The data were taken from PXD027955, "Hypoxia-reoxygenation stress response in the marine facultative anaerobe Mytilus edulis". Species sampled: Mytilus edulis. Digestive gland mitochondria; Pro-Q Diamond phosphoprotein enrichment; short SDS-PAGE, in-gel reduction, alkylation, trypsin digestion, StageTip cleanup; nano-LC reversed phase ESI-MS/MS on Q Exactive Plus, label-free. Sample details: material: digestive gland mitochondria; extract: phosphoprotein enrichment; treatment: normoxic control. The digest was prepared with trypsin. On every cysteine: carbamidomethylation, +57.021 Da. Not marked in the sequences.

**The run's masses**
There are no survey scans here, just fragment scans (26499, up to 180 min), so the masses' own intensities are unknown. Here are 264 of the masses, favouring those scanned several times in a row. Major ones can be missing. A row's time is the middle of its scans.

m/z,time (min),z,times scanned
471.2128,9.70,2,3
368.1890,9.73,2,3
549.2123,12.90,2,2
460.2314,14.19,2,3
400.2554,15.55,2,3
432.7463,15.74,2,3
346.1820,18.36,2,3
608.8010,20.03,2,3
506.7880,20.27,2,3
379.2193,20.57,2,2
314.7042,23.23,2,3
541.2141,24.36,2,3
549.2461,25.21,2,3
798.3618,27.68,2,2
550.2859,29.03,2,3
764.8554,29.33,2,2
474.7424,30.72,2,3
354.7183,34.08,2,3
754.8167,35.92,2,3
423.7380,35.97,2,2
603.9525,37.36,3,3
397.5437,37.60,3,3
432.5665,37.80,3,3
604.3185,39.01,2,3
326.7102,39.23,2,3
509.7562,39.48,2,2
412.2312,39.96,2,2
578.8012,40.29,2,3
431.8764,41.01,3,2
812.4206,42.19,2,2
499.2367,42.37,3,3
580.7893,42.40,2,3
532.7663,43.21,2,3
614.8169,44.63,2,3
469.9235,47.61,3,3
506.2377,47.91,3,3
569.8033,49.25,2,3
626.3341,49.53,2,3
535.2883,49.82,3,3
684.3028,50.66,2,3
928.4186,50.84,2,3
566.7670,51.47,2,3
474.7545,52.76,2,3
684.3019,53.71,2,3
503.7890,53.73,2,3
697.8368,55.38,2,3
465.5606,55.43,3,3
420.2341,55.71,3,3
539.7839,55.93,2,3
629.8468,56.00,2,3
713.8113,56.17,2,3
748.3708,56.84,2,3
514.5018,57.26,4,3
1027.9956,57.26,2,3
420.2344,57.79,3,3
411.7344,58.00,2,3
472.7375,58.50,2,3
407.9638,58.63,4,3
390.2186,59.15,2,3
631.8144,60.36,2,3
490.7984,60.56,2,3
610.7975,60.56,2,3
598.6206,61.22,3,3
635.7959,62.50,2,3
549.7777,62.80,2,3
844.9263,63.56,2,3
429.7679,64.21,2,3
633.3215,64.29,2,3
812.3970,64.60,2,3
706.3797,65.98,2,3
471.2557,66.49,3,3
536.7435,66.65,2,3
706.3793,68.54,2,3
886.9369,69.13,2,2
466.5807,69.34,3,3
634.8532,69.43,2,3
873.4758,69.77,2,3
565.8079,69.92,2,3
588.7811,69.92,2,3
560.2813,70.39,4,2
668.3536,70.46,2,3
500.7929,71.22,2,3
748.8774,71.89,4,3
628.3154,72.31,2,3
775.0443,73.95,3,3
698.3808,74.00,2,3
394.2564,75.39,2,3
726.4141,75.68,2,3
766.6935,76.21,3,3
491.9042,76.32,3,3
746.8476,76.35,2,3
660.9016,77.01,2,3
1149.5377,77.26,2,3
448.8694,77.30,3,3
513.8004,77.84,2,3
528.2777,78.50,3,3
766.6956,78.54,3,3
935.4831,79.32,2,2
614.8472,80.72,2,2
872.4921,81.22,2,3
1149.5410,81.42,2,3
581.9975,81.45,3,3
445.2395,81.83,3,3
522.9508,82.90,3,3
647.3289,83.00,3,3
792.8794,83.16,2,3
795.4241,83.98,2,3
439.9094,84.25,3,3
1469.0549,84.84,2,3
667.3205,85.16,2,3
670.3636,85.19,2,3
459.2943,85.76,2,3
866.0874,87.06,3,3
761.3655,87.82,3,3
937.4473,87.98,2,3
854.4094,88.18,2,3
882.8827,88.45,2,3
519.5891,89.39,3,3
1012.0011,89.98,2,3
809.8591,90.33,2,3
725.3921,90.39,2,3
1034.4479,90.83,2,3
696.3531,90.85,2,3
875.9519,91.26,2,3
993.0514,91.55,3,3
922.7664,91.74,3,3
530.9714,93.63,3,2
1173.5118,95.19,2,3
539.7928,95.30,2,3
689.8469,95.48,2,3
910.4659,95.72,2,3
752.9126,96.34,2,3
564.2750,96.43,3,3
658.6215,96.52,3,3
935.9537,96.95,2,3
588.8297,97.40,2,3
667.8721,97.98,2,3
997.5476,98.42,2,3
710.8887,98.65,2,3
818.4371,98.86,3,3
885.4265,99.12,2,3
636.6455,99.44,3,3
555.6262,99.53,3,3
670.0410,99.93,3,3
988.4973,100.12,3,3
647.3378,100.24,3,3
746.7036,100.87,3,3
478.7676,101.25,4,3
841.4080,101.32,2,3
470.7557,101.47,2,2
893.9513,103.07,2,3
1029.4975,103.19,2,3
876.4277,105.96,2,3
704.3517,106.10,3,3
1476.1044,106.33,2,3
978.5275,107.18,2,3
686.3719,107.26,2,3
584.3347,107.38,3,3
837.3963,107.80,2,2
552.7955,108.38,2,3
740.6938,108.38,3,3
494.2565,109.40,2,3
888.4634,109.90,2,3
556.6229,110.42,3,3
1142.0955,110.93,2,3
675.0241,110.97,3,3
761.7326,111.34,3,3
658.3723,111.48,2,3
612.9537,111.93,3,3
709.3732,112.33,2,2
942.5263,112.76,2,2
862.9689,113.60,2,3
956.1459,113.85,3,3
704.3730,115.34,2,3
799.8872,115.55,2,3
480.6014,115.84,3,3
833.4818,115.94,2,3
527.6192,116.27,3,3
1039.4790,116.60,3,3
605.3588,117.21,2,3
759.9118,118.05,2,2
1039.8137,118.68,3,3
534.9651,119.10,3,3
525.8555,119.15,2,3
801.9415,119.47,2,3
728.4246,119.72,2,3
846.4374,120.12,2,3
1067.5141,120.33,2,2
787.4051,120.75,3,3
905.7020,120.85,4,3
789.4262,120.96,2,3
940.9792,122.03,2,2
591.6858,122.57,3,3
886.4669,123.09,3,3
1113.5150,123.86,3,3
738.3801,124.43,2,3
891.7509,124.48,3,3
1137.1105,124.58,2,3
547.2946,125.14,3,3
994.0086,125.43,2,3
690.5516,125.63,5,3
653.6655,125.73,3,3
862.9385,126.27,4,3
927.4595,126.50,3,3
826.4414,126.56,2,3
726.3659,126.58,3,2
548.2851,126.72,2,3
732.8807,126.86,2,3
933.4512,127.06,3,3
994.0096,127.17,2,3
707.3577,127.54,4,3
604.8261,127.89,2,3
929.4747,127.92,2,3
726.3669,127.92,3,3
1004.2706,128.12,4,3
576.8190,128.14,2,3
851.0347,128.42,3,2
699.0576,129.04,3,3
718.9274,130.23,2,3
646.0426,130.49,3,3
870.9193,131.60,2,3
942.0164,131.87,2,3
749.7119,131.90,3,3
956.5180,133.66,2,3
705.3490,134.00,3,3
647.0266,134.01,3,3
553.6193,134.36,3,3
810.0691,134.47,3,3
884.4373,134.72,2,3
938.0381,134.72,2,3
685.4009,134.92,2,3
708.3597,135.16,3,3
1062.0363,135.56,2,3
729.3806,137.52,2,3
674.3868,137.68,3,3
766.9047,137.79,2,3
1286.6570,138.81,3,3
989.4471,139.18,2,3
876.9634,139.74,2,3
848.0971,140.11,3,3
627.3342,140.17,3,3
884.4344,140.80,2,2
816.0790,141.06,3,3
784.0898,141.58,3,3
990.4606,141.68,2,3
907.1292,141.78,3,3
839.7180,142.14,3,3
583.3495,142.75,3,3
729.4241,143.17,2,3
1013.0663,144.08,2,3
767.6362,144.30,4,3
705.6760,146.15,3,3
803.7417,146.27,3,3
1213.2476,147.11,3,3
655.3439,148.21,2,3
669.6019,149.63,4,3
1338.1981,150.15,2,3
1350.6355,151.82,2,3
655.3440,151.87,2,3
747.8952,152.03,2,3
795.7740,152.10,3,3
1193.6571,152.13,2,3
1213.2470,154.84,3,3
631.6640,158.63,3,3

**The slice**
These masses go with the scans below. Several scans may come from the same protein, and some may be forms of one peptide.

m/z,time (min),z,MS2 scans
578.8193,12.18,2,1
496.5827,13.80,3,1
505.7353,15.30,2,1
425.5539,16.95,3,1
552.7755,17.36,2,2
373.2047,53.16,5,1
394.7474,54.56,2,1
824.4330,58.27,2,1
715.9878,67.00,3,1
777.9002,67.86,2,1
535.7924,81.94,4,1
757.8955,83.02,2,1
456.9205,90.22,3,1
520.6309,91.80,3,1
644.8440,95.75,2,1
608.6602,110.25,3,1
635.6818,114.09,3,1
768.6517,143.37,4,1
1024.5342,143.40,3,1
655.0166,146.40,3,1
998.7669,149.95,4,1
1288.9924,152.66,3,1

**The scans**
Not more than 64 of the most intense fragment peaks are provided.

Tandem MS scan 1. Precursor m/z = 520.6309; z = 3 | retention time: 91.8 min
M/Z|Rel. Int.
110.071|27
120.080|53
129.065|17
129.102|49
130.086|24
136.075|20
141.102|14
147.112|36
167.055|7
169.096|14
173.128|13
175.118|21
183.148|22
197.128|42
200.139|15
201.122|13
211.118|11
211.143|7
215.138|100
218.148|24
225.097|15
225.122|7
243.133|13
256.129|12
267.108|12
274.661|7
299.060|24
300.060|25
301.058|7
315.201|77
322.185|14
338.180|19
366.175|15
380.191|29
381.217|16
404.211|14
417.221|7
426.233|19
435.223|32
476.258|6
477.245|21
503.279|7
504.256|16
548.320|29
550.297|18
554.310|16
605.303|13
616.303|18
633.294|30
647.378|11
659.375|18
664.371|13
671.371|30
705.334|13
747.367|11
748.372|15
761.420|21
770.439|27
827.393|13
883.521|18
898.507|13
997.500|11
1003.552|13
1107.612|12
Explained peaks: {"Imm-H": 110.071, "y_1-18": 129.102, "y_1-17": 130.086, "y_1": 147.112, "y_2-18": 200.139, "y_2-17": 201.122, "a_2": 215.138, "y_2": 218.148, "b_2-18": 225.122, "b_2": 243.133, "y_3": 315.201, "int LSH": 338.180, "y_4-18": 426.233, "int PLSHI": 548.320, "y_10(2+)": 554.310, "y_12(2+)": 659.375, "y_6": 671.371, "y_7": 770.439, "y_8": 883.521, "b_9": 1003.552, "y_10": 1107.612}
Suggested sequence: EIPLSHIVNIEPAK
Confidence: 0.99
Close rivals: none
From: Serine/threonine-protein kinase (MEDL_68770, A0A8S3VJV4)

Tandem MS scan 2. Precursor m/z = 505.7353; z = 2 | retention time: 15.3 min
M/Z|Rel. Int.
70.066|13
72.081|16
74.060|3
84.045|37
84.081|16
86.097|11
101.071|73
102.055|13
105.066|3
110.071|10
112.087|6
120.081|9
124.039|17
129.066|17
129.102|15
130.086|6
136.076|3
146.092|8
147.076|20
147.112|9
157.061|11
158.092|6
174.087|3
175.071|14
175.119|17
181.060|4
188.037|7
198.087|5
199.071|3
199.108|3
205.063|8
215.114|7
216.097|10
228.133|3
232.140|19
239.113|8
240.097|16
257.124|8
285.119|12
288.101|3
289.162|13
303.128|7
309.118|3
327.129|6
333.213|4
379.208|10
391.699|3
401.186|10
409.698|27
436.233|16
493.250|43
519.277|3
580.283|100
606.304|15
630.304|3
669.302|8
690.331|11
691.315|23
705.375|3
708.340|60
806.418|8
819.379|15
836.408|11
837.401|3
Explained peaks: {"Imm-Q-17": 84.045, "Imm-Q": 101.071, "Imm-R-17": 112.087, "Imm-F": 120.081, "a_2": 147.076, "b_2-18": 157.061, "y_1-17": 158.092, "b_2": 175.071, "y_1": 175.119, "int SQ-18": 198.087, "y_2-17": 215.114, "int SQ": 216.097, "y_2": 232.140, "int QQ": 257.124, "b_3-18": 285.119, "b_3": 303.128, "y_3": 379.208, "y_8-18(2+)": 409.698, "y_4": 436.233, "y_5": 493.250, "y_6": 580.283, "y_7-18": 690.331, "y_7-17": 691.315, "y_7": 708.340, "y_8-17": 819.379}
Suggested sequence: SSQQSGGFGR
Confidence: 0.99
Close rivals: none
From: ADD (MEDL_12448, A0A8S3QPR8)

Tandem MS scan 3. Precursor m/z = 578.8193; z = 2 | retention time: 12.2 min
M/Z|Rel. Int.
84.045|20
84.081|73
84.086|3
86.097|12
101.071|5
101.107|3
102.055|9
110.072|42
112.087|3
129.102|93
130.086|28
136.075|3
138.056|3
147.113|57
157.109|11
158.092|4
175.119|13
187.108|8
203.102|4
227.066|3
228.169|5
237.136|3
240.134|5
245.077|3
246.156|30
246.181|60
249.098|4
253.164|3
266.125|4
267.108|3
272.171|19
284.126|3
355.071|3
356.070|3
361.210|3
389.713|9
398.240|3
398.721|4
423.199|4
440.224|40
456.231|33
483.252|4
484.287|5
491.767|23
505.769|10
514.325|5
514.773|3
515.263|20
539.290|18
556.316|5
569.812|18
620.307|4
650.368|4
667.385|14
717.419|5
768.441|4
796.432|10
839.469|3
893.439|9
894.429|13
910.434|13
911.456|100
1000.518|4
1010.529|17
Explained peaks: {"Imm-E-18": 84.045, "Imm-K-17": 84.081, "Imm-K": 101.107, "Imm-E": 102.055, "Imm-R-17": 112.087, "y_1-18": 129.102, "y_1-17": 130.086, "y_1": 147.113, "int ED-18": 227.066, "y_2-18": 228.169, "b_2-17": 237.136, "int ED": 245.077, "y_2": 246.181, "int PAD": 284.126, "y_3": 361.210, "b_7-18(2+)": 389.713, "b_7(2+)": 398.721, "b_4-17": 423.199, "b_4": 440.224, "b_8(2+)": 456.231, "y_9-18(2+)": 491.767, "b_9(2+)": 505.769, "b_5": 539.290, "p-18(2+)": 569.812, "b_6-17": 650.368, "b_6": 667.385, "y_6": 717.419, "a_7": 768.441, "b_7": 796.432, "b_8-18": 893.439, "b_8-17": 894.429, "b_8": 911.456, "y_9": 1000.518, "b_9": 1010.529}
Suggested sequence: RPADVKEDVK
Confidence: 0.99
Close rivals: none
From: ADD (MEDL_12448, A0A8S3QPR8)

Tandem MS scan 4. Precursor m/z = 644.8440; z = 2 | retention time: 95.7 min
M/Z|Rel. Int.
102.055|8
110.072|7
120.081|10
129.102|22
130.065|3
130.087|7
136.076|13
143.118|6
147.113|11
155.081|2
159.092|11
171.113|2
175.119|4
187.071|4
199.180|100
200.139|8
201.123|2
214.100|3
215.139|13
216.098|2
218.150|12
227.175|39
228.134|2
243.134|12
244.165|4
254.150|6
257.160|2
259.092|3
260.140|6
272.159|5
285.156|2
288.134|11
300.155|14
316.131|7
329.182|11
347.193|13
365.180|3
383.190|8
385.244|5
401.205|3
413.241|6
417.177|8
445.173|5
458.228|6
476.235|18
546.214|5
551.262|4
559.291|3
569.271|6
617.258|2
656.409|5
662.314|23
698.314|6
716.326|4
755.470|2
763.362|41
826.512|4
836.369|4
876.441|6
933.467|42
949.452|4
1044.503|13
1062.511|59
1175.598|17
Explained peaks: {"Imm-E": 102.055, "y_1-18": 129.102, "y_1-17": 130.087, "int GI-28": 143.118, "y_1": 147.113, "Imm-W": 159.092, "int GI": 171.113, "int EG": 187.071, "a_2": 199.180, "y_2-18": 200.139, "y_2-17": 201.123, "int IT": 215.139, "y_2": 218.150, "b_2": 227.175, "int LE": 243.134, "int GIT-18": 254.150, "int EE": 259.092, "int TW-28": 260.140, "int GIT": 272.159, "int TW": 288.134, "int LEG": 300.155, "int WE": 316.131, "y_3-18": 329.182, "y_3": 347.193, "a_4": 385.244, "int EGIT": 401.205, "b_4": 413.241, "int TWE": 417.177, "int WEE": 445.173, "y_4-18": 458.228, "y_4": 476.235, "y_5": 662.314, "y_6": 763.362, "y_7": 876.441, "y_8": 933.467, "y_9-18": 1044.503, "y_9": 1062.511, "y_10": 1175.598}
Suggested sequence: ILEGITWEEAK
Confidence: 0.99
Close rivals: none
From: ADD (MEDL_12448, A0A8S3QPR8)

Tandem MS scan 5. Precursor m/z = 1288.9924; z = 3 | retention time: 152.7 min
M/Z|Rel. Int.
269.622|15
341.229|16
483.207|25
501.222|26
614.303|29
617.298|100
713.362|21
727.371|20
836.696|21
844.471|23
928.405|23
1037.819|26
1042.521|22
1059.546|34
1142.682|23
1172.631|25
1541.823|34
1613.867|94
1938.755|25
Explained peaks: {"b_4-18": 483.207, "b_4": 501.222, "b_5": 614.303, "y_5": 617.298, "y_6-17": 713.362, "y_9-17": 1042.521, "y_9": 1059.546, "y_10": 1172.631, "y_13": 1541.823}
Suggested sequence: ELEEIINEQISEGNDPTNLIALQQITDLLNQNNK picked at isotope +1
Confidence: 0.50
Close rivals: none
From: ADD (MEDL_12448, A0A8S3QPR8), if the peptide is right

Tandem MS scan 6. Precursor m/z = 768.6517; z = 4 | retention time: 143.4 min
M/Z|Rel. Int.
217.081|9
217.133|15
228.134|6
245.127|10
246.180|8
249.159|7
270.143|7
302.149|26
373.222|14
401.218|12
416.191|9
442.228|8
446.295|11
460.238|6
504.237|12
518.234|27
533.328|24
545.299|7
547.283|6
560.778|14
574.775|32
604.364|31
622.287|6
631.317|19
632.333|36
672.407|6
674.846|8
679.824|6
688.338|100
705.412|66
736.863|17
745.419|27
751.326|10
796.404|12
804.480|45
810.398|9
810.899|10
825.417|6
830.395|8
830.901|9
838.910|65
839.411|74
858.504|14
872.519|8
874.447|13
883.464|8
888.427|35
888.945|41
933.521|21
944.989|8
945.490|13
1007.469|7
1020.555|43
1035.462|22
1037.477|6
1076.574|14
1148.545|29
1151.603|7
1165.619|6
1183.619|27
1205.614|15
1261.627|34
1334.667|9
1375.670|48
Explained peaks: {"int SE": 217.081, "int PF-28": 217.133, "b_2": 228.134, "int PF": 245.127, "y_2": 246.180, "int PFG": 302.149, "int PFGV": 401.218, "int NPFG": 416.191, "y_4": 446.295, "b_8(2+)": 518.234, "y_5": 533.328, "b_9(2+)": 574.775, "y_6": 604.364, "b_5": 622.287, "b_10(2+)": 631.317, "b_11-17(2+)": 679.824, "b_11(2+)": 688.338, "y_7": 705.412, "b_12(2+)": 736.863, "y_8": 804.480, "b_13(2+)": 810.398, "b_13(2+) 13C": 810.899, "b_14-17(2+)": 830.395, "b_14-17(2+) 13C": 830.901, "b_14(2+)": 838.910, "b_14(2+) 13C": 839.411, "y_9": 933.521, "b_16(2+)": 944.989, "b_16(2+) 13C": 945.490, "a_8": 1007.469, "y_10": 1020.555, "b_8": 1035.462, "b_9": 1148.545, "y_11": 1183.619, "b_10": 1261.627, "b_11": 1375.670}
Suggested sequence: INQEHEHFLINPFGVLYSEVTASSLVK
Confidence: 0.99
Close rivals: none
From: ADD (MEDL_12448, A0A8S3QPR8)

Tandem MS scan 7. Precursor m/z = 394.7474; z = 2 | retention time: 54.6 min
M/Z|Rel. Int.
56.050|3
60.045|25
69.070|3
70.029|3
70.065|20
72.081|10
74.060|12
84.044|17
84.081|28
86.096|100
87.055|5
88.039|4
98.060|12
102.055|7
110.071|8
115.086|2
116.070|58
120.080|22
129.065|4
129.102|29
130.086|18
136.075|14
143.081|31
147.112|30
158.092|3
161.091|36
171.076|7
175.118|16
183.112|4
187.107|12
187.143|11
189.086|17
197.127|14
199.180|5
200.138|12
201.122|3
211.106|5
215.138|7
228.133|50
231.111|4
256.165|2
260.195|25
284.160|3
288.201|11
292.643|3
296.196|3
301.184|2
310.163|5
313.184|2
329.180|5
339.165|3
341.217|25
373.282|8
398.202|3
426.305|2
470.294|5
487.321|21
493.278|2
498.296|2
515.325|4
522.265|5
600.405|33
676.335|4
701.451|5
Explained peaks: {"a_1": 60.045, "Imm-T": 74.060, "Imm-K-17": 84.081, "Imm-L/I": 86.096, "Imm-N": 87.055, "y_1-18": 129.102, "y_1-17": 130.086, "y_1": 147.112, "a_2": 161.091, "b_2-18": 171.076, "b_2": 189.086, "y_2": 260.195, "b_3-18": 284.160, "int TLN": 329.180, "int LNI": 341.217, "y_3": 373.282, "b_4-18": 398.202, "y_4-17": 470.294, "y_4": 487.321, "y_5": 600.405, "y_6": 701.451}
Suggested sequence: STLNILK
Confidence: 0.85
Close rivals: STLNLIK (prob. 0.10)
From: RAP domain-containing protein (MEDL_47242, A0A8S3U0R6)

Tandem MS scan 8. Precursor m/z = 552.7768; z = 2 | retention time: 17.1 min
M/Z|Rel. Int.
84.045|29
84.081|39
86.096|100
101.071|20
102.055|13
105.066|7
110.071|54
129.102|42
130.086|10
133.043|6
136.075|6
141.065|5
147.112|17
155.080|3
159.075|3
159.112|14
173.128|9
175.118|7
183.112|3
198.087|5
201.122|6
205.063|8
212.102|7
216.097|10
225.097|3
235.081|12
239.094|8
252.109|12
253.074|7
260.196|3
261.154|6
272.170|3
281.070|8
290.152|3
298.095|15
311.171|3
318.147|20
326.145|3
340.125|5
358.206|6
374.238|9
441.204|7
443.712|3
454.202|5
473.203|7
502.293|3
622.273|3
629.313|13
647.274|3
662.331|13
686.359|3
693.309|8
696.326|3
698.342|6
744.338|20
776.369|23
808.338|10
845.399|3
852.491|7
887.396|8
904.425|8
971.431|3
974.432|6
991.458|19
Explained peaks: {"Imm-Q-17": 84.045, "Imm-K-17": 84.081, "Imm-L/I": 86.096, "Imm-Q": 101.071, "y_1-18": 129.102, "y_1-17": 130.086, "Imm-C(cam)": 133.043, "y_1": 147.112, "a_2": 173.128, "b_2-18": 183.112, "b_2": 201.122, "y_2": 260.196, "b_3-18": 311.171, "y_3": 374.238, "y_4": 502.293, "y_5": 662.331, "y_6": 776.369, "y_7-17": 887.396, "y_7": 904.425, "y_8-17": 974.432, "y_8": 991.458}
Suggested sequence: ISQNCQNLK
Confidence: 0.99
Close rivals: none
From: Sperm-associated antigen 17 (MEDL_44342, A0A8S3TML4)

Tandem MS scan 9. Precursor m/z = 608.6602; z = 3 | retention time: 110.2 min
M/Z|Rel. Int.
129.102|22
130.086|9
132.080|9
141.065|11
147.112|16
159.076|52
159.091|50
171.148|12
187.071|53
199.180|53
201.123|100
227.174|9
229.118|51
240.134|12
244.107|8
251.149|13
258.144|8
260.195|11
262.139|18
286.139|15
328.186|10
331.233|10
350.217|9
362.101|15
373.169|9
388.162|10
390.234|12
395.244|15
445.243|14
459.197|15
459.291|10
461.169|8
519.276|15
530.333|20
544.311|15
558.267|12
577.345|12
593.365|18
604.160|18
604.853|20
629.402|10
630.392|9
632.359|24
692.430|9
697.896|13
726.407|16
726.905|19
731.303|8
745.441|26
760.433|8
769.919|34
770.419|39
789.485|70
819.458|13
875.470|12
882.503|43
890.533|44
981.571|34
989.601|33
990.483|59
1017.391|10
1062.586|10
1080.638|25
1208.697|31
Explained peaks: {"y_1-18": 129.102, "y_1-17": 130.086, "y_1": 147.112, "a_2": 159.076, "Imm-W": 159.091, "b_2": 187.071, "a_3": 258.144, "y_2": 262.139, "b_3": 286.139, "int VHI": 350.217, "b_4": 373.169, "int SGWG": 388.162, "y_3": 390.234, "y_4": 519.276, "y_11(2+)": 604.853, "y_5": 632.359, "y_12(2+)": 697.896, "y_13(2+)": 726.407, "y_13(2+) 13C": 726.905, "y_6": 745.441, "y_14(2+)": 769.919, "y_14(2+) 13C": 770.419, "y_15(2+)": 819.458, "y_7": 882.503, "y_8": 981.571, "y_9": 1080.638, "y_11": 1208.697}
Suggested sequence: DAVSGWGAVVHIIEKDK
Confidence: 0.99
Close rivals: none
From: Proteasome subunit beta (MEDL_2024, A0A8S3PRZ5)
Probably mixed in: DIVTPVTFVVK [z=2] - b_2 229.118, b_3 328.186, y_5 593.365, y_6 692.430, y_7 789.485, y_8 890.533, y_9 989.601

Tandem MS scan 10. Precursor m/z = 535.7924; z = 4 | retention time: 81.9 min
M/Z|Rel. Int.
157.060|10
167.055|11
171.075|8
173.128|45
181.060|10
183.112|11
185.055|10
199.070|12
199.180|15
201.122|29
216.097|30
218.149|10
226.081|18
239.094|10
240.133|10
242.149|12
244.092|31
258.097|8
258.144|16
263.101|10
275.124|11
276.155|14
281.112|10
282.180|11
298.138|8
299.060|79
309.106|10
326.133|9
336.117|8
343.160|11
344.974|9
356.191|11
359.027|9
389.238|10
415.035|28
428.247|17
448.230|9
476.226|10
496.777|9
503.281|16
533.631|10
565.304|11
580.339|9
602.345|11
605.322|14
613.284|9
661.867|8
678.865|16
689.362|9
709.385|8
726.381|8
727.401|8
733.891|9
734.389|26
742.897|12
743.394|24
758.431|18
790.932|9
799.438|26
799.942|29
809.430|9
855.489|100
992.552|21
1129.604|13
Explained peaks: {"int SI-28": 173.128, "int SI-18": 183.112, "int SI": 201.122, "a_2": 216.097, "b_2-18": 226.081, "int LQ": 242.149, "b_2": 244.092, "y_2-18": 258.144, "int HH": 275.124, "y_2": 276.155, "b_3-17": 326.133, "b_3": 343.160, "int LQN": 356.191, "y_3": 389.238, "y_8(2+)": 428.247, "y_9(2+)": 496.777, "y_4": 503.281, "y_10(2+)": 565.304, "int PGVVNL": 580.339, "y_5": 602.345, "y_12(2+)": 678.865, "y_13-18(2+)": 733.891, "y_13-17(2+)": 734.389, "y_13(2+)": 742.897, "y_7": 758.431, "y_14-17(2+)": 790.932, "y_14(2+)": 799.438, "y_14(2+) 13C": 799.942, "y_8": 855.489, "y_9": 992.552, "y_10": 1129.604}
Suggested sequence: NEVSILQNLHHPGVVNLEK
Confidence: 0.99
Close rivals: none
From: Serine/threonine-protein kinase (MEDL_68770, A0A8S3VJV4)

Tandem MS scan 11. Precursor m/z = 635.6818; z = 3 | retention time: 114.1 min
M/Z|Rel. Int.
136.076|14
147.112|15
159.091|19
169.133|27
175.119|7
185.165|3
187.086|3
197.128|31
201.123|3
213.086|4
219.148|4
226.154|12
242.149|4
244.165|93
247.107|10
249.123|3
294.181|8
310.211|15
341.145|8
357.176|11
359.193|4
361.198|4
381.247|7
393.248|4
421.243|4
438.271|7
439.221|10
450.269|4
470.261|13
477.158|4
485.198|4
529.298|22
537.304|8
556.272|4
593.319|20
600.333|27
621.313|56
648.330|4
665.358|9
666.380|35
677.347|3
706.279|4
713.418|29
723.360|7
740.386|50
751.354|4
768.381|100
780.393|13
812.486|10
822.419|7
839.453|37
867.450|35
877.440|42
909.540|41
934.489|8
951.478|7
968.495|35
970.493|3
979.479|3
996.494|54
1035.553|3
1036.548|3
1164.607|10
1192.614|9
Explained peaks: {"Imm-Y": 136.076, "y_1": 147.112, "int PV-28": 169.133, "int PV": 197.128, "int DP": 213.086, "y_2-18": 226.154, "int IAG": 242.149, "y_2": 244.165, "int PVI": 310.211, "int AGLD": 357.176, "y_3": 359.193, "b_3": 361.198, "int PVIA": 381.247, "int PVIAG": 438.271, "y_5": 529.298, "a_5": 593.319, "y_6": 600.333, "b_5": 621.313, "y_7": 713.418, "a_6": 740.386, "b_6-17": 751.354, "b_6": 768.381, "y_8": 812.486, "a_7": 839.453, "b_7": 867.450, "y_9": 909.540, "a_8": 968.495, "b_8": 996.494, "b_10": 1192.614}
Suggested sequence: RFGPYFVEPVIAGLDPK
Confidence: 0.99
Close rivals: none
From: Proteasome subunit beta (MEDL_2024, A0A8S3PRZ5)

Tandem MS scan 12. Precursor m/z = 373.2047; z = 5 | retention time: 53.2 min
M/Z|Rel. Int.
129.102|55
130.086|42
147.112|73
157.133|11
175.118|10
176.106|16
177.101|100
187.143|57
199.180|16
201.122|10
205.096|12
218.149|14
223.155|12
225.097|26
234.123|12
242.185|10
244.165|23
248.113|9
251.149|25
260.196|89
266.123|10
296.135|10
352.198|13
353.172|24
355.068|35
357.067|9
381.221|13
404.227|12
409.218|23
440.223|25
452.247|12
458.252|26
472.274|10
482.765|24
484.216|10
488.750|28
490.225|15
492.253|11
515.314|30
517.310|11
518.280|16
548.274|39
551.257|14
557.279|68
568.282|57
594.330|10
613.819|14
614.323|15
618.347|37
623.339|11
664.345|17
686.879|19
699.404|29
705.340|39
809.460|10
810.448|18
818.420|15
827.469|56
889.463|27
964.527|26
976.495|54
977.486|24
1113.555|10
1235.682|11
Explained peaks: {"y_1-18": 129.102, "y_1-17": 130.086, "y_1": 147.112, "y_2-18": 242.185, "y_2": 260.196, "int HSA": 296.135, "int TLH": 352.198, "int LHSA": 409.218, "int ARPD": 440.223, "y_12(3+)": 458.252, "y_4": 472.274, "y_8(2+)": 482.765, "y_11(2+)": 618.347, "y_12(2+)": 686.879, "y_6": 699.404, "y_7-18": 809.460, "y_7-17": 810.448, "y_7": 827.469, "y_8": 964.527, "y_11": 1235.682}
Suggested sequence: AGFTLHSAIHQARPDIK
Confidence: 0.99
Close rivals: none
From: ADD (MEDL_12448, A0A8S3QPR8)

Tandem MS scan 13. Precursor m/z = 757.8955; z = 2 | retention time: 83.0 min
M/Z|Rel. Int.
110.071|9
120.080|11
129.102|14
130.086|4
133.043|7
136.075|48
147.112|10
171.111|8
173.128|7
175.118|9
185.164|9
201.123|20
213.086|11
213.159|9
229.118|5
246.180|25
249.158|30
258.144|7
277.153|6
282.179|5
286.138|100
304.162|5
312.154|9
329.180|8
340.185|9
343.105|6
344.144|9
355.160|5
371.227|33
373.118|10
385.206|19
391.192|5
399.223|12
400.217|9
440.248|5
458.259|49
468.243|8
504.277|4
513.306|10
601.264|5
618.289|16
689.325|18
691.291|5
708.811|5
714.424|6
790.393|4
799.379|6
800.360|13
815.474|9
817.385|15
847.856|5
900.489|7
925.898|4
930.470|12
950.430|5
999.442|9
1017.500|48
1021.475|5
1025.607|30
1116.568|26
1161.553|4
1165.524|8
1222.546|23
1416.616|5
Explained peaks: no ion series assigned
Suggested sequence: none found

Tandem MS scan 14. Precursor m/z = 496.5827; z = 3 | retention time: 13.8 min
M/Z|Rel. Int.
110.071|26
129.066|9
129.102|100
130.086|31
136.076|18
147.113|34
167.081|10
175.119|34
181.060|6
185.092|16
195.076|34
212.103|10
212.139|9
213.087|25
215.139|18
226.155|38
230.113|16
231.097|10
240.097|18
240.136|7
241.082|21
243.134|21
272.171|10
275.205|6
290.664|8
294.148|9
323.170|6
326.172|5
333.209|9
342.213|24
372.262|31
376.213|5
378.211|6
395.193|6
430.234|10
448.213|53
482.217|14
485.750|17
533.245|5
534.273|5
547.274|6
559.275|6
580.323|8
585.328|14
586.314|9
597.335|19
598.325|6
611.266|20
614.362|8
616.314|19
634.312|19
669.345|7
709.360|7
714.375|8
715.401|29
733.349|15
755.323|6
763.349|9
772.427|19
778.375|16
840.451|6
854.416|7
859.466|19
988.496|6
Explained peaks: {"y_1-18": 129.102, "y_1-17": 130.086, "y_1": 147.113, "a_2": 230.113, "b_2-18": 240.097, "b_2-17": 241.082, "y_2": 275.205, "y_3": 372.262, "y_7-17(2+)": 378.211, "y_8(2+)": 430.234, "b_4-18": 482.217, "y_9-18(2+)": 485.750, "y_10(2+)": 559.275, "y_5-17": 597.335, "b_5-18": 611.266, "y_5": 614.362, "y_6": 715.401, "b_7-18": 755.323, "y_7": 772.427, "y_8": 859.466, "y_9": 988.496}
Suggested sequence: QELEESGTQNPKK
Confidence: 0.99
Close rivals: none
From: ADD (MEDL_12448, A0A8S3QPR8)

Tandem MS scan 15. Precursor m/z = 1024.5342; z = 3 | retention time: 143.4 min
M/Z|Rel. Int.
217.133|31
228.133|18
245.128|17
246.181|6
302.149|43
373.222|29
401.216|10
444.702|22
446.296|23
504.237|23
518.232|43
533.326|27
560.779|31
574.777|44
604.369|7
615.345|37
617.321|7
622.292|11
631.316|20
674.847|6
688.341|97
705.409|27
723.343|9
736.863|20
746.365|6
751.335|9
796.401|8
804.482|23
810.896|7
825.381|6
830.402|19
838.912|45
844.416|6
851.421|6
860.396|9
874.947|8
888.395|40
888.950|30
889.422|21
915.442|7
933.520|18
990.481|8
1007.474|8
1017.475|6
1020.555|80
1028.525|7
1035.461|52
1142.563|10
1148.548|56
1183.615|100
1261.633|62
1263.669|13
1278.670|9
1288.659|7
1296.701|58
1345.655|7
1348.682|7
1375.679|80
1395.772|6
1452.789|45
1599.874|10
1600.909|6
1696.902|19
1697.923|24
Same neutral mass as scan 6, at another charge and at about the same time. Recurring here: scan 6's y_4, y_5, y_6, y_7, y_8, y_9, y_10 and y_11.
Explained peaks: {"int PF-28": 217.133, "b_2": 228.133, "int PF": 245.128, "y_2": 246.181, "int PFG": 302.149, "int PFGV": 401.216, "b_7(2+)": 444.702, "y_4": 446.296, "b_8(2+)": 518.232, "y_5": 533.326, "b_9(2+)": 574.777, "y_6": 604.369, "b_5": 622.292, "b_10(2+)": 631.316, "b_11(2+)": 688.341, "y_7": 705.409, "a_6": 723.343, "b_12(2+)": 736.863, "b_6": 751.335, "y_8": 804.482, "b_14-17(2+)": 830.402, "b_14(2+)": 838.912, "a_7": 860.396, "b_7": 888.395, "y_9": 933.520, "y_10": 1020.555, "b_8": 1035.461, "b_9": 1148.548, "y_11": 1183.615, "b_10": 1261.633, "y_12": 1296.701, "b_11": 1375.679, "y_13": 1395.772, "y_14": 1452.789, "y_15": 1599.874, "y_16": 1696.902}
Suggested sequence: INQEHEHFLINPFGVLYSEVTASSLVK
Confidence: 0.99
Close rivals: none
From: ADD (MEDL_12448, A0A8S3QPR8)

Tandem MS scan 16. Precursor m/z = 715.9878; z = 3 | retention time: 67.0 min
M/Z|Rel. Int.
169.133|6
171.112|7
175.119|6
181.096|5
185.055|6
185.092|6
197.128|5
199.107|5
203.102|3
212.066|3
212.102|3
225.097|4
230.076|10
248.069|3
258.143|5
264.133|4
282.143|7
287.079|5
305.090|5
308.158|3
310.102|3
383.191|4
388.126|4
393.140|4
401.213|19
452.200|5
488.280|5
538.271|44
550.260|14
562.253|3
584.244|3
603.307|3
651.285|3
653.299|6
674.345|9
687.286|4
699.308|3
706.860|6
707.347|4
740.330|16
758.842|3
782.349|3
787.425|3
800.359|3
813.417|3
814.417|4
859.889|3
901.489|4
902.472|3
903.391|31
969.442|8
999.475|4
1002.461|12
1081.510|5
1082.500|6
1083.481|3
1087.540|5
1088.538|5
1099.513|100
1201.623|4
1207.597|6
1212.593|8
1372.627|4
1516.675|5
Explained peaks: {"int PV-28": 169.133, "int PT-28": 171.112, "y_1": 175.119, "int PT-18": 181.096, "int TT-18": 185.092, "int PV": 197.128, "int PT": 199.107, "int TT": 203.102, "b_2-18": 212.066, "int NP": 212.102, "b_2": 230.076, "int SC": 248.069, "int GSC-18": 287.079, "int GSC": 305.090, "b_3-17": 310.102, "y_3": 401.213, "y_7(2+)": 452.200, "y_4": 538.271, "y_9(2+)": 550.260, "int PVYSD": 562.253, "y_5": 653.299, "b_7": 687.286, "int PVYSDH": 699.308, "y_6": 740.330, "y_13(2+)": 758.842, "y_14-18(2+)": 800.359, "y_15(2+)": 859.889, "y_7": 903.391, "y_8": 1002.461, "y_9-18": 1081.510, "y_9": 1099.513, "y_10": 1212.593, "y_11": 1372.627, "y_13": 1516.675}
Suggested sequence: DNPTTTGSCLPVYSDHPER
Confidence: 0.99
Close rivals: none
From: SLC2A13 (MEDL_59135, A0A8S3UP25)

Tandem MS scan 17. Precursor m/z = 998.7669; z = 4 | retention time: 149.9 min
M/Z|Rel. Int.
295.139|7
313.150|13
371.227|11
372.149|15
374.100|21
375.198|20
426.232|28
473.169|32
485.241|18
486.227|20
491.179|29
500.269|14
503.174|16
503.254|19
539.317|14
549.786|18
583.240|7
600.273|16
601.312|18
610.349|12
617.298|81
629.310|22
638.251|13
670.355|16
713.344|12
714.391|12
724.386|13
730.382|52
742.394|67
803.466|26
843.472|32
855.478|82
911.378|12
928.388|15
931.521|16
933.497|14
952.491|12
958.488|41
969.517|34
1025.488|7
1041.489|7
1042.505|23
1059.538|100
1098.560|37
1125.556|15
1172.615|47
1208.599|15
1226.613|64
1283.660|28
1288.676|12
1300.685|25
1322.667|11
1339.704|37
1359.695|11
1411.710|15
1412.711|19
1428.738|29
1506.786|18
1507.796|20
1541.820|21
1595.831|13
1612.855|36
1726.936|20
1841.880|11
Explained peaks: {"int PTN-18": 295.139, "int PTN": 313.150, "b_3": 371.227, "int NEQ": 372.149, "y_3": 375.198, "int PTNL": 426.232, "y_4-18": 485.241, "y_4-17": 486.227, "b_4": 500.269, "y_4": 503.254, "int PTNLI": 539.317, "b_9(2+)": 549.786, "y_5-17": 600.273, "a_5": 601.312, "int PTNLIA": 610.349, "y_5": 617.298, "b_5": 629.310, "b_11(2+)": 670.355, "b_6-18": 724.386, "y_6": 730.382, "b_6": 742.394, "y_7": 843.472, "b_7": 855.478, "b_8-17": 952.491, "y_8": 958.488, "b_8": 969.517, "y_9-17": 1042.505, "y_9": 1059.538, "b_9": 1098.560, "y_10": 1172.615, "b_10-18": 1208.599, "b_10": 1226.613, "y_23(2+)": 1283.660, "y_11": 1300.685, "b_11-17": 1322.667, "b_11": 1339.704, "y_12-17": 1411.710, "y_12-17 13C": 1412.711, "y_12": 1428.738, "y_13": 1541.820, "y_14-17": 1595.831, "y_14": 1612.855, "b_16": 1841.880}
Suggested sequence: KELEEIINEQISEGNDPTNLIALQQITDLLNQNNK
Confidence: 0.99
Close rivals: none
From: ADD (MEDL_12448, A0A8S3QPR8)

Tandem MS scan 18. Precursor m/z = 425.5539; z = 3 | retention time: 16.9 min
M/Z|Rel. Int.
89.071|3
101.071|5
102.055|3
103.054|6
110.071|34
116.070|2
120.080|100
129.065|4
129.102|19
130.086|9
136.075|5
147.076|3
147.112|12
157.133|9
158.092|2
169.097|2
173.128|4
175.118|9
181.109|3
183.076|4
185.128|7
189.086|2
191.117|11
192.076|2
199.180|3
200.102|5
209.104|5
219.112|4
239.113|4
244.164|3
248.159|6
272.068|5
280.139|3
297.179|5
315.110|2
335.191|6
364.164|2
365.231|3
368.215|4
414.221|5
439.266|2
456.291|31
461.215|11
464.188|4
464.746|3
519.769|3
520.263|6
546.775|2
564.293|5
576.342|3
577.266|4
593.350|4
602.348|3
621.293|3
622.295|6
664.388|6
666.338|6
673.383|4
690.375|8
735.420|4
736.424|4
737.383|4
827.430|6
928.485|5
Explained peaks: {"Imm-Q": 101.071, "Imm-H": 110.071, "y_2-17(2+)": 116.070, "Imm-F": 120.080, "y_1-18": 129.102, "y_1-17": 130.086, "y_1": 147.112, "int ST": 189.086, "a_2": 191.117, "int AQ": 200.102, "b_2": 219.112, "int TH": 239.113, "y_2": 248.159, "y_3": 335.191, "y_7(2+)": 414.221, "y_8(2+)": 464.746, "y_9-18(2+)": 519.769, "y_9-17(2+)": 520.263, "y_10(2+)": 564.293, "y_6": 690.375, "y_7": 827.430, "y_8": 928.485}
Suggested sequence: FAQTHNLQSTK
Confidence: 0.99
Close rivals: none
From: Coiled-coil domain-containing protein 81 (MEDL_35641, A0A8S3SV20)
Probably mixed in: IAAHPALR [z=2] - y_1 175.118, b_2 185.128, y_4 456.291, y_5 593.350, y_6 664.388, y_7 735.420

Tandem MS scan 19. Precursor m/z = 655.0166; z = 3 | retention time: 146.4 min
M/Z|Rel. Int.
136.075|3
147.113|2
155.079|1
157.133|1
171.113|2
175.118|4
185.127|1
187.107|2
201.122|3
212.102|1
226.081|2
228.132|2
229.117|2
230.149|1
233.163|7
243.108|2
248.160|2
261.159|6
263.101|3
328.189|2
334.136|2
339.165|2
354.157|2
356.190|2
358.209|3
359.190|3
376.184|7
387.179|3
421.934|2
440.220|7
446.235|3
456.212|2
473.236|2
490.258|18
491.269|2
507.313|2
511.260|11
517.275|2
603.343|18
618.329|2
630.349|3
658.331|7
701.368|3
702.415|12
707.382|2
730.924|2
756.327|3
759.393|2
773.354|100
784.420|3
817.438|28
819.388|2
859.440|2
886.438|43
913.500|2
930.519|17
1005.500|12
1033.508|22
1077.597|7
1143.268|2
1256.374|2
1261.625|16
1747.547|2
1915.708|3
Explained peaks: {"y_1": 147.113, "int GP": 155.079, "int DI-28": 201.122, "b_4-17(2+)": 212.102, "int LN": 228.132, "int DI": 229.117, "y_2-18": 230.149, "int IF-28": 233.163, "int NQ": 243.108, "y_2": 248.160, "int IF": 261.159, "int FD": 263.101, "int AFD": 334.136, "int LNQ": 356.190, "y_3-18": 358.209, "y_3-17": 359.190, "int FDI": 376.184, "b_7(2+)": 387.179, "b_4": 440.220, "y_4-17": 473.236, "y_4": 490.258, "b_5": 511.260, "y_5": 603.343, "b_6": 658.331, "y_6": 702.415, "b_7-17": 756.327, "b_7": 773.354, "y_7": 817.438, "b_8": 886.438, "y_8-17": 913.500, "y_8": 930.519, "b_9": 1033.508, "y_9": 1077.597, "b_11": 1261.625}
Suggested sequence: RGPEAFDIFLDVLNQTK
Confidence: 0.99
Close rivals: none
From: CASP2 (MEDL_4902, A0A8S3PZP5)

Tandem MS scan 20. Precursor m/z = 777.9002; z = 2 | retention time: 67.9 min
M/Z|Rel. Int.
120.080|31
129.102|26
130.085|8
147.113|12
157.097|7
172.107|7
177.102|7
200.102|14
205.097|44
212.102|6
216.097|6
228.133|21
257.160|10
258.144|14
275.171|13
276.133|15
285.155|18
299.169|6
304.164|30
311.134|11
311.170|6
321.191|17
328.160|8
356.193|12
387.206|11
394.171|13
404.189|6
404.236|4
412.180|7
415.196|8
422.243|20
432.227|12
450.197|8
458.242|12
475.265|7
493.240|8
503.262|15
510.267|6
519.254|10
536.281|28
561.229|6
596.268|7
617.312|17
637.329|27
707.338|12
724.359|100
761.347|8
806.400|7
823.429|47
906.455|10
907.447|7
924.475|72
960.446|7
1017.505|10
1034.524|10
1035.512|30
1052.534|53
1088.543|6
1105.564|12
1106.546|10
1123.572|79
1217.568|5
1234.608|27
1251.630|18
Explained peaks: {"Imm-F": 120.080, "y_1-18": 129.102, "y_1-17": 130.085, "y_1": 147.113, "int GV": 157.097, "int QA-28": 172.107, "a_2": 177.102, "int QA": 200.102, "b_2": 205.097, "int TN": 216.097, "int VQ": 228.133, "y_2-18": 257.160, "y_2-17": 258.144, "y_2": 275.171, "int FQ": 276.133, "int GVQ": 285.155, "int VQA": 299.169, "b_3": 304.164, "int QAQ": 328.160, "int GVQA": 356.193, "b_4-17": 415.196, "y_3": 422.243, "b_4": 432.227, "int STNF": 450.197, "a_5": 475.265, "b_5": 503.262, "y_4-17": 519.254, "y_4": 536.281, "y_11-18(2+)": 617.312, "y_5": 637.329, "y_6-17": 707.338, "y_6": 724.359, "y_7-17": 806.400, "y_7": 823.429, "y_8-17": 907.447, "y_8": 924.475, "y_9-18": 1034.524, "y_9-17": 1035.512, "y_9": 1052.534, "y_10-18": 1105.564, "y_10-17": 1106.546, "y_10": 1123.572, "y_11-17": 1234.608, "y_11": 1251.630}
Suggested sequence: FGVQAQTVSTNFQK
Confidence: 0.99
Close rivals: none
From: Proteasome subunit beta (MEDL_2024, A0A8S3PRZ5)

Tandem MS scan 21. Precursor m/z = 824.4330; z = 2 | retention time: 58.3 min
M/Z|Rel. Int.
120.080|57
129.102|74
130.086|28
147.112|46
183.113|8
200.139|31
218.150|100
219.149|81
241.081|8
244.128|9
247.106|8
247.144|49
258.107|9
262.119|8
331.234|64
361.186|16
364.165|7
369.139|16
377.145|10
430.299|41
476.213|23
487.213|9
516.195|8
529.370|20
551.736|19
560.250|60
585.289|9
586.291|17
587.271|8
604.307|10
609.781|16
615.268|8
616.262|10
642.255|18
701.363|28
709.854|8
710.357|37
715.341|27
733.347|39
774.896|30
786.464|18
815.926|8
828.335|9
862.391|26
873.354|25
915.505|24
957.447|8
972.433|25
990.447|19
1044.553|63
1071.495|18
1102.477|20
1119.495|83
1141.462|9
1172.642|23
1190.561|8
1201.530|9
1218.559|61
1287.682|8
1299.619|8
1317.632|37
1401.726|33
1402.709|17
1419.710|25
Explained peaks: {"Imm-F": 120.080, "y_1-18": 129.102, "y_1-17": 130.086, "y_1": 147.112, "y_2-18": 200.139, "y_2": 218.150, "a_2": 219.149, "int DK": 244.128, "b_2": 247.144, "int EQ": 258.107, "int FN": 262.119, "y_3": 331.234, "b_3": 361.186, "int FND": 377.145, "y_4": 430.299, "b_4": 476.213, "b_8-17(2+)": 487.213, "int EEQE": 516.195, "y_5": 529.370, "b_9-17(2+)": 551.736, "b_9(2+)": 560.250, "b_5-18": 586.291, "b_5": 604.307, "b_10(2+)": 609.781, "y_12(2+)": 701.363, "b_6-18": 715.341, "b_6": 733.347, "y_13(2+)": 774.896, "y_7": 786.464, "p-17(2+)": 815.926, "b_7": 862.391, "y_8": 915.505, "b_8-18": 972.433, "b_8": 990.447, "y_9": 1044.553, "b_9-17": 1102.477, "b_9": 1119.495, "y_10": 1172.642, "a_10": 1190.561, "b_10-17": 1201.530, "b_10": 1218.559, "y_11": 1287.682, "b_11-18": 1299.619, "b_11": 1317.632, "y_12": 1401.726}
Suggested sequence: VFNDKEEQEVVIAK
Confidence: 0.99
Close rivals: none
From: TXNDC5 (MEDL_59222, A0A8S3UY61)

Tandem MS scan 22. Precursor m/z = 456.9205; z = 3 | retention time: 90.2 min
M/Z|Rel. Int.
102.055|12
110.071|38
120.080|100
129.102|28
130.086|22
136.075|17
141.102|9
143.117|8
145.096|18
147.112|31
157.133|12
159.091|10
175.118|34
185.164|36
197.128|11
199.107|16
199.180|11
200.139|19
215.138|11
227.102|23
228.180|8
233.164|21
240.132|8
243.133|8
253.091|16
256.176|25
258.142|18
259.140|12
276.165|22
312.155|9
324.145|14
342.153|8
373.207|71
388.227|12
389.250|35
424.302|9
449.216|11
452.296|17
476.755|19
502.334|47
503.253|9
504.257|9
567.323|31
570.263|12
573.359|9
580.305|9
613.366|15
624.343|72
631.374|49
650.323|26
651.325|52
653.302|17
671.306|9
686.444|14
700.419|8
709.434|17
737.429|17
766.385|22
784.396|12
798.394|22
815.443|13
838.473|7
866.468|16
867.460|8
Explained peaks: {"Imm-E": 102.055, "Imm-H": 110.071, "Imm-F": 120.080, "y_1-18": 129.102, "y_1-17": 130.086, "y_1": 147.112, "a_2": 185.164, "y_2-18": 258.142, "int GFH": 342.153, "y_3": 373.207, "y_8(2+)": 476.755, "b_6-18": 651.325, "y_6": 700.419, "y_7": 815.443}
Suggested sequence: VLGFHDLTIPEK
Confidence: 0.90
Close rivals: none
From: RAP domain-containing protein (MEDL_47242, A0A8S3U0R6)

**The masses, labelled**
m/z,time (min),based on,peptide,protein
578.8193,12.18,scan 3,RPADVKEDVK,ADD (A0A8S3QPR8)
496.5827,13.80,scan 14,QELEESGTQNPKK,ADD (A0A8S3QPR8)
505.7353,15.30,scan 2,SSQQSGGFGR,ADD (A0A8S3QPR8)
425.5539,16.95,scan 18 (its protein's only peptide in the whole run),FAQTHNLQSTK,Coiled-coil domain-containing protein 81 (A0A8S3SV20) (rests on one peptide)
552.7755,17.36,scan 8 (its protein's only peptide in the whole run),ISQNCQNLK,Sperm-associated antigen 17 (A0A8S3TML4) (rests on one peptide)
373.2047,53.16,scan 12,AGFTLHSAIHQARPDIK,ADD (A0A8S3QPR8)
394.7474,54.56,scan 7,STLNILK,RAP domain-containing protein (A0A8S3U0R6)
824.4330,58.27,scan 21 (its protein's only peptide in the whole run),VFNDKEEQEVVIAK,TXNDC5 (A0A8S3UY61) (rests on one peptide)
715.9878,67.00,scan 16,DNPTTTGSCLPVYSDHPER,SLC2A13 (A0A8S3UP25)
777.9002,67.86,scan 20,FGVQAQTVSTNFQK,Proteasome subunit beta (A0A8S3PRZ5)
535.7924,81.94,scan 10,NEVSILQNLHHPGVVNLEK,Serine/threonine-protein kinase (A0A8S3VJV4)
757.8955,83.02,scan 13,unlabelled,-
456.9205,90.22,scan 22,VLGFHDLTIPEK,RAP domain-containing protein (A0A8S3U0R6)
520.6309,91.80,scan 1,EIPLSHIVNIEPAK,Serine/threonine-protein kinase (A0A8S3VJV4)
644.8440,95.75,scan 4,ILEGITWEEAK,ADD (A0A8S3QPR8)
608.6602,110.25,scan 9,DAVSGWGAVVHIIEKDK,Proteasome subunit beta (A0A8S3PRZ5)
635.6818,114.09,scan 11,RFGPYFVEPVIAGLDPK,Proteasome subunit beta (A0A8S3PRZ5)
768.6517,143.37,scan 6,INQEHEHFLINPFGVLYSEVTASSLVK,ADD (A0A8S3QPR8)
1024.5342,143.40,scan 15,INQEHEHFLINPFGVLYSEVTASSLVK,ADD (A0A8S3QPR8)
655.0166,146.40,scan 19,RGPEAFDIFLDVLNQTK,CASP2 (A0A8S3PZP5)
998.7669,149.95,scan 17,KELEEIINEQISEGNDPTNLIALQQITDLLNQNNK,ADD (A0A8S3QPR8)
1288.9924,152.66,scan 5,ELEEIINEQISEGNDPTNLIALQQITDLLNQNNK picked at isotope +1 (uncertain),"ADD (A0A8S3QPR8), if the peptide is right"

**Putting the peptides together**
- Scans 1 and 10: 2 peptides of Serine/threonine-protein kinase (MEDL_68770, A0A8S3VJV4). These scans cover residues 409-422 and 563-581 of its 842 residues.
- Scans 2, 3, 4, 6, 12, 14, 15 and 17: 7 peptides of ADD (MEDL_12448, A0A8S3QPR8). These scans cover residues 33-42, 61-105, 159-185, 205-221, 439-451 and 512-522 of its 744 residues. Scan 5 may belong here too.
- Scans 7 and 22: 2 peptides of RAP domain-containing protein (MEDL_47242, A0A8S3U0R6). These scans cover residues 527-533 and 751-762 of its 811 residues.
- Scans 9, 11 and 20: 3 peptides of Proteasome subunit beta (MEDL_2024, A0A8S3PRZ5). These scans cover residues 28-41, 99-115 and 178-194 of its 205 residues.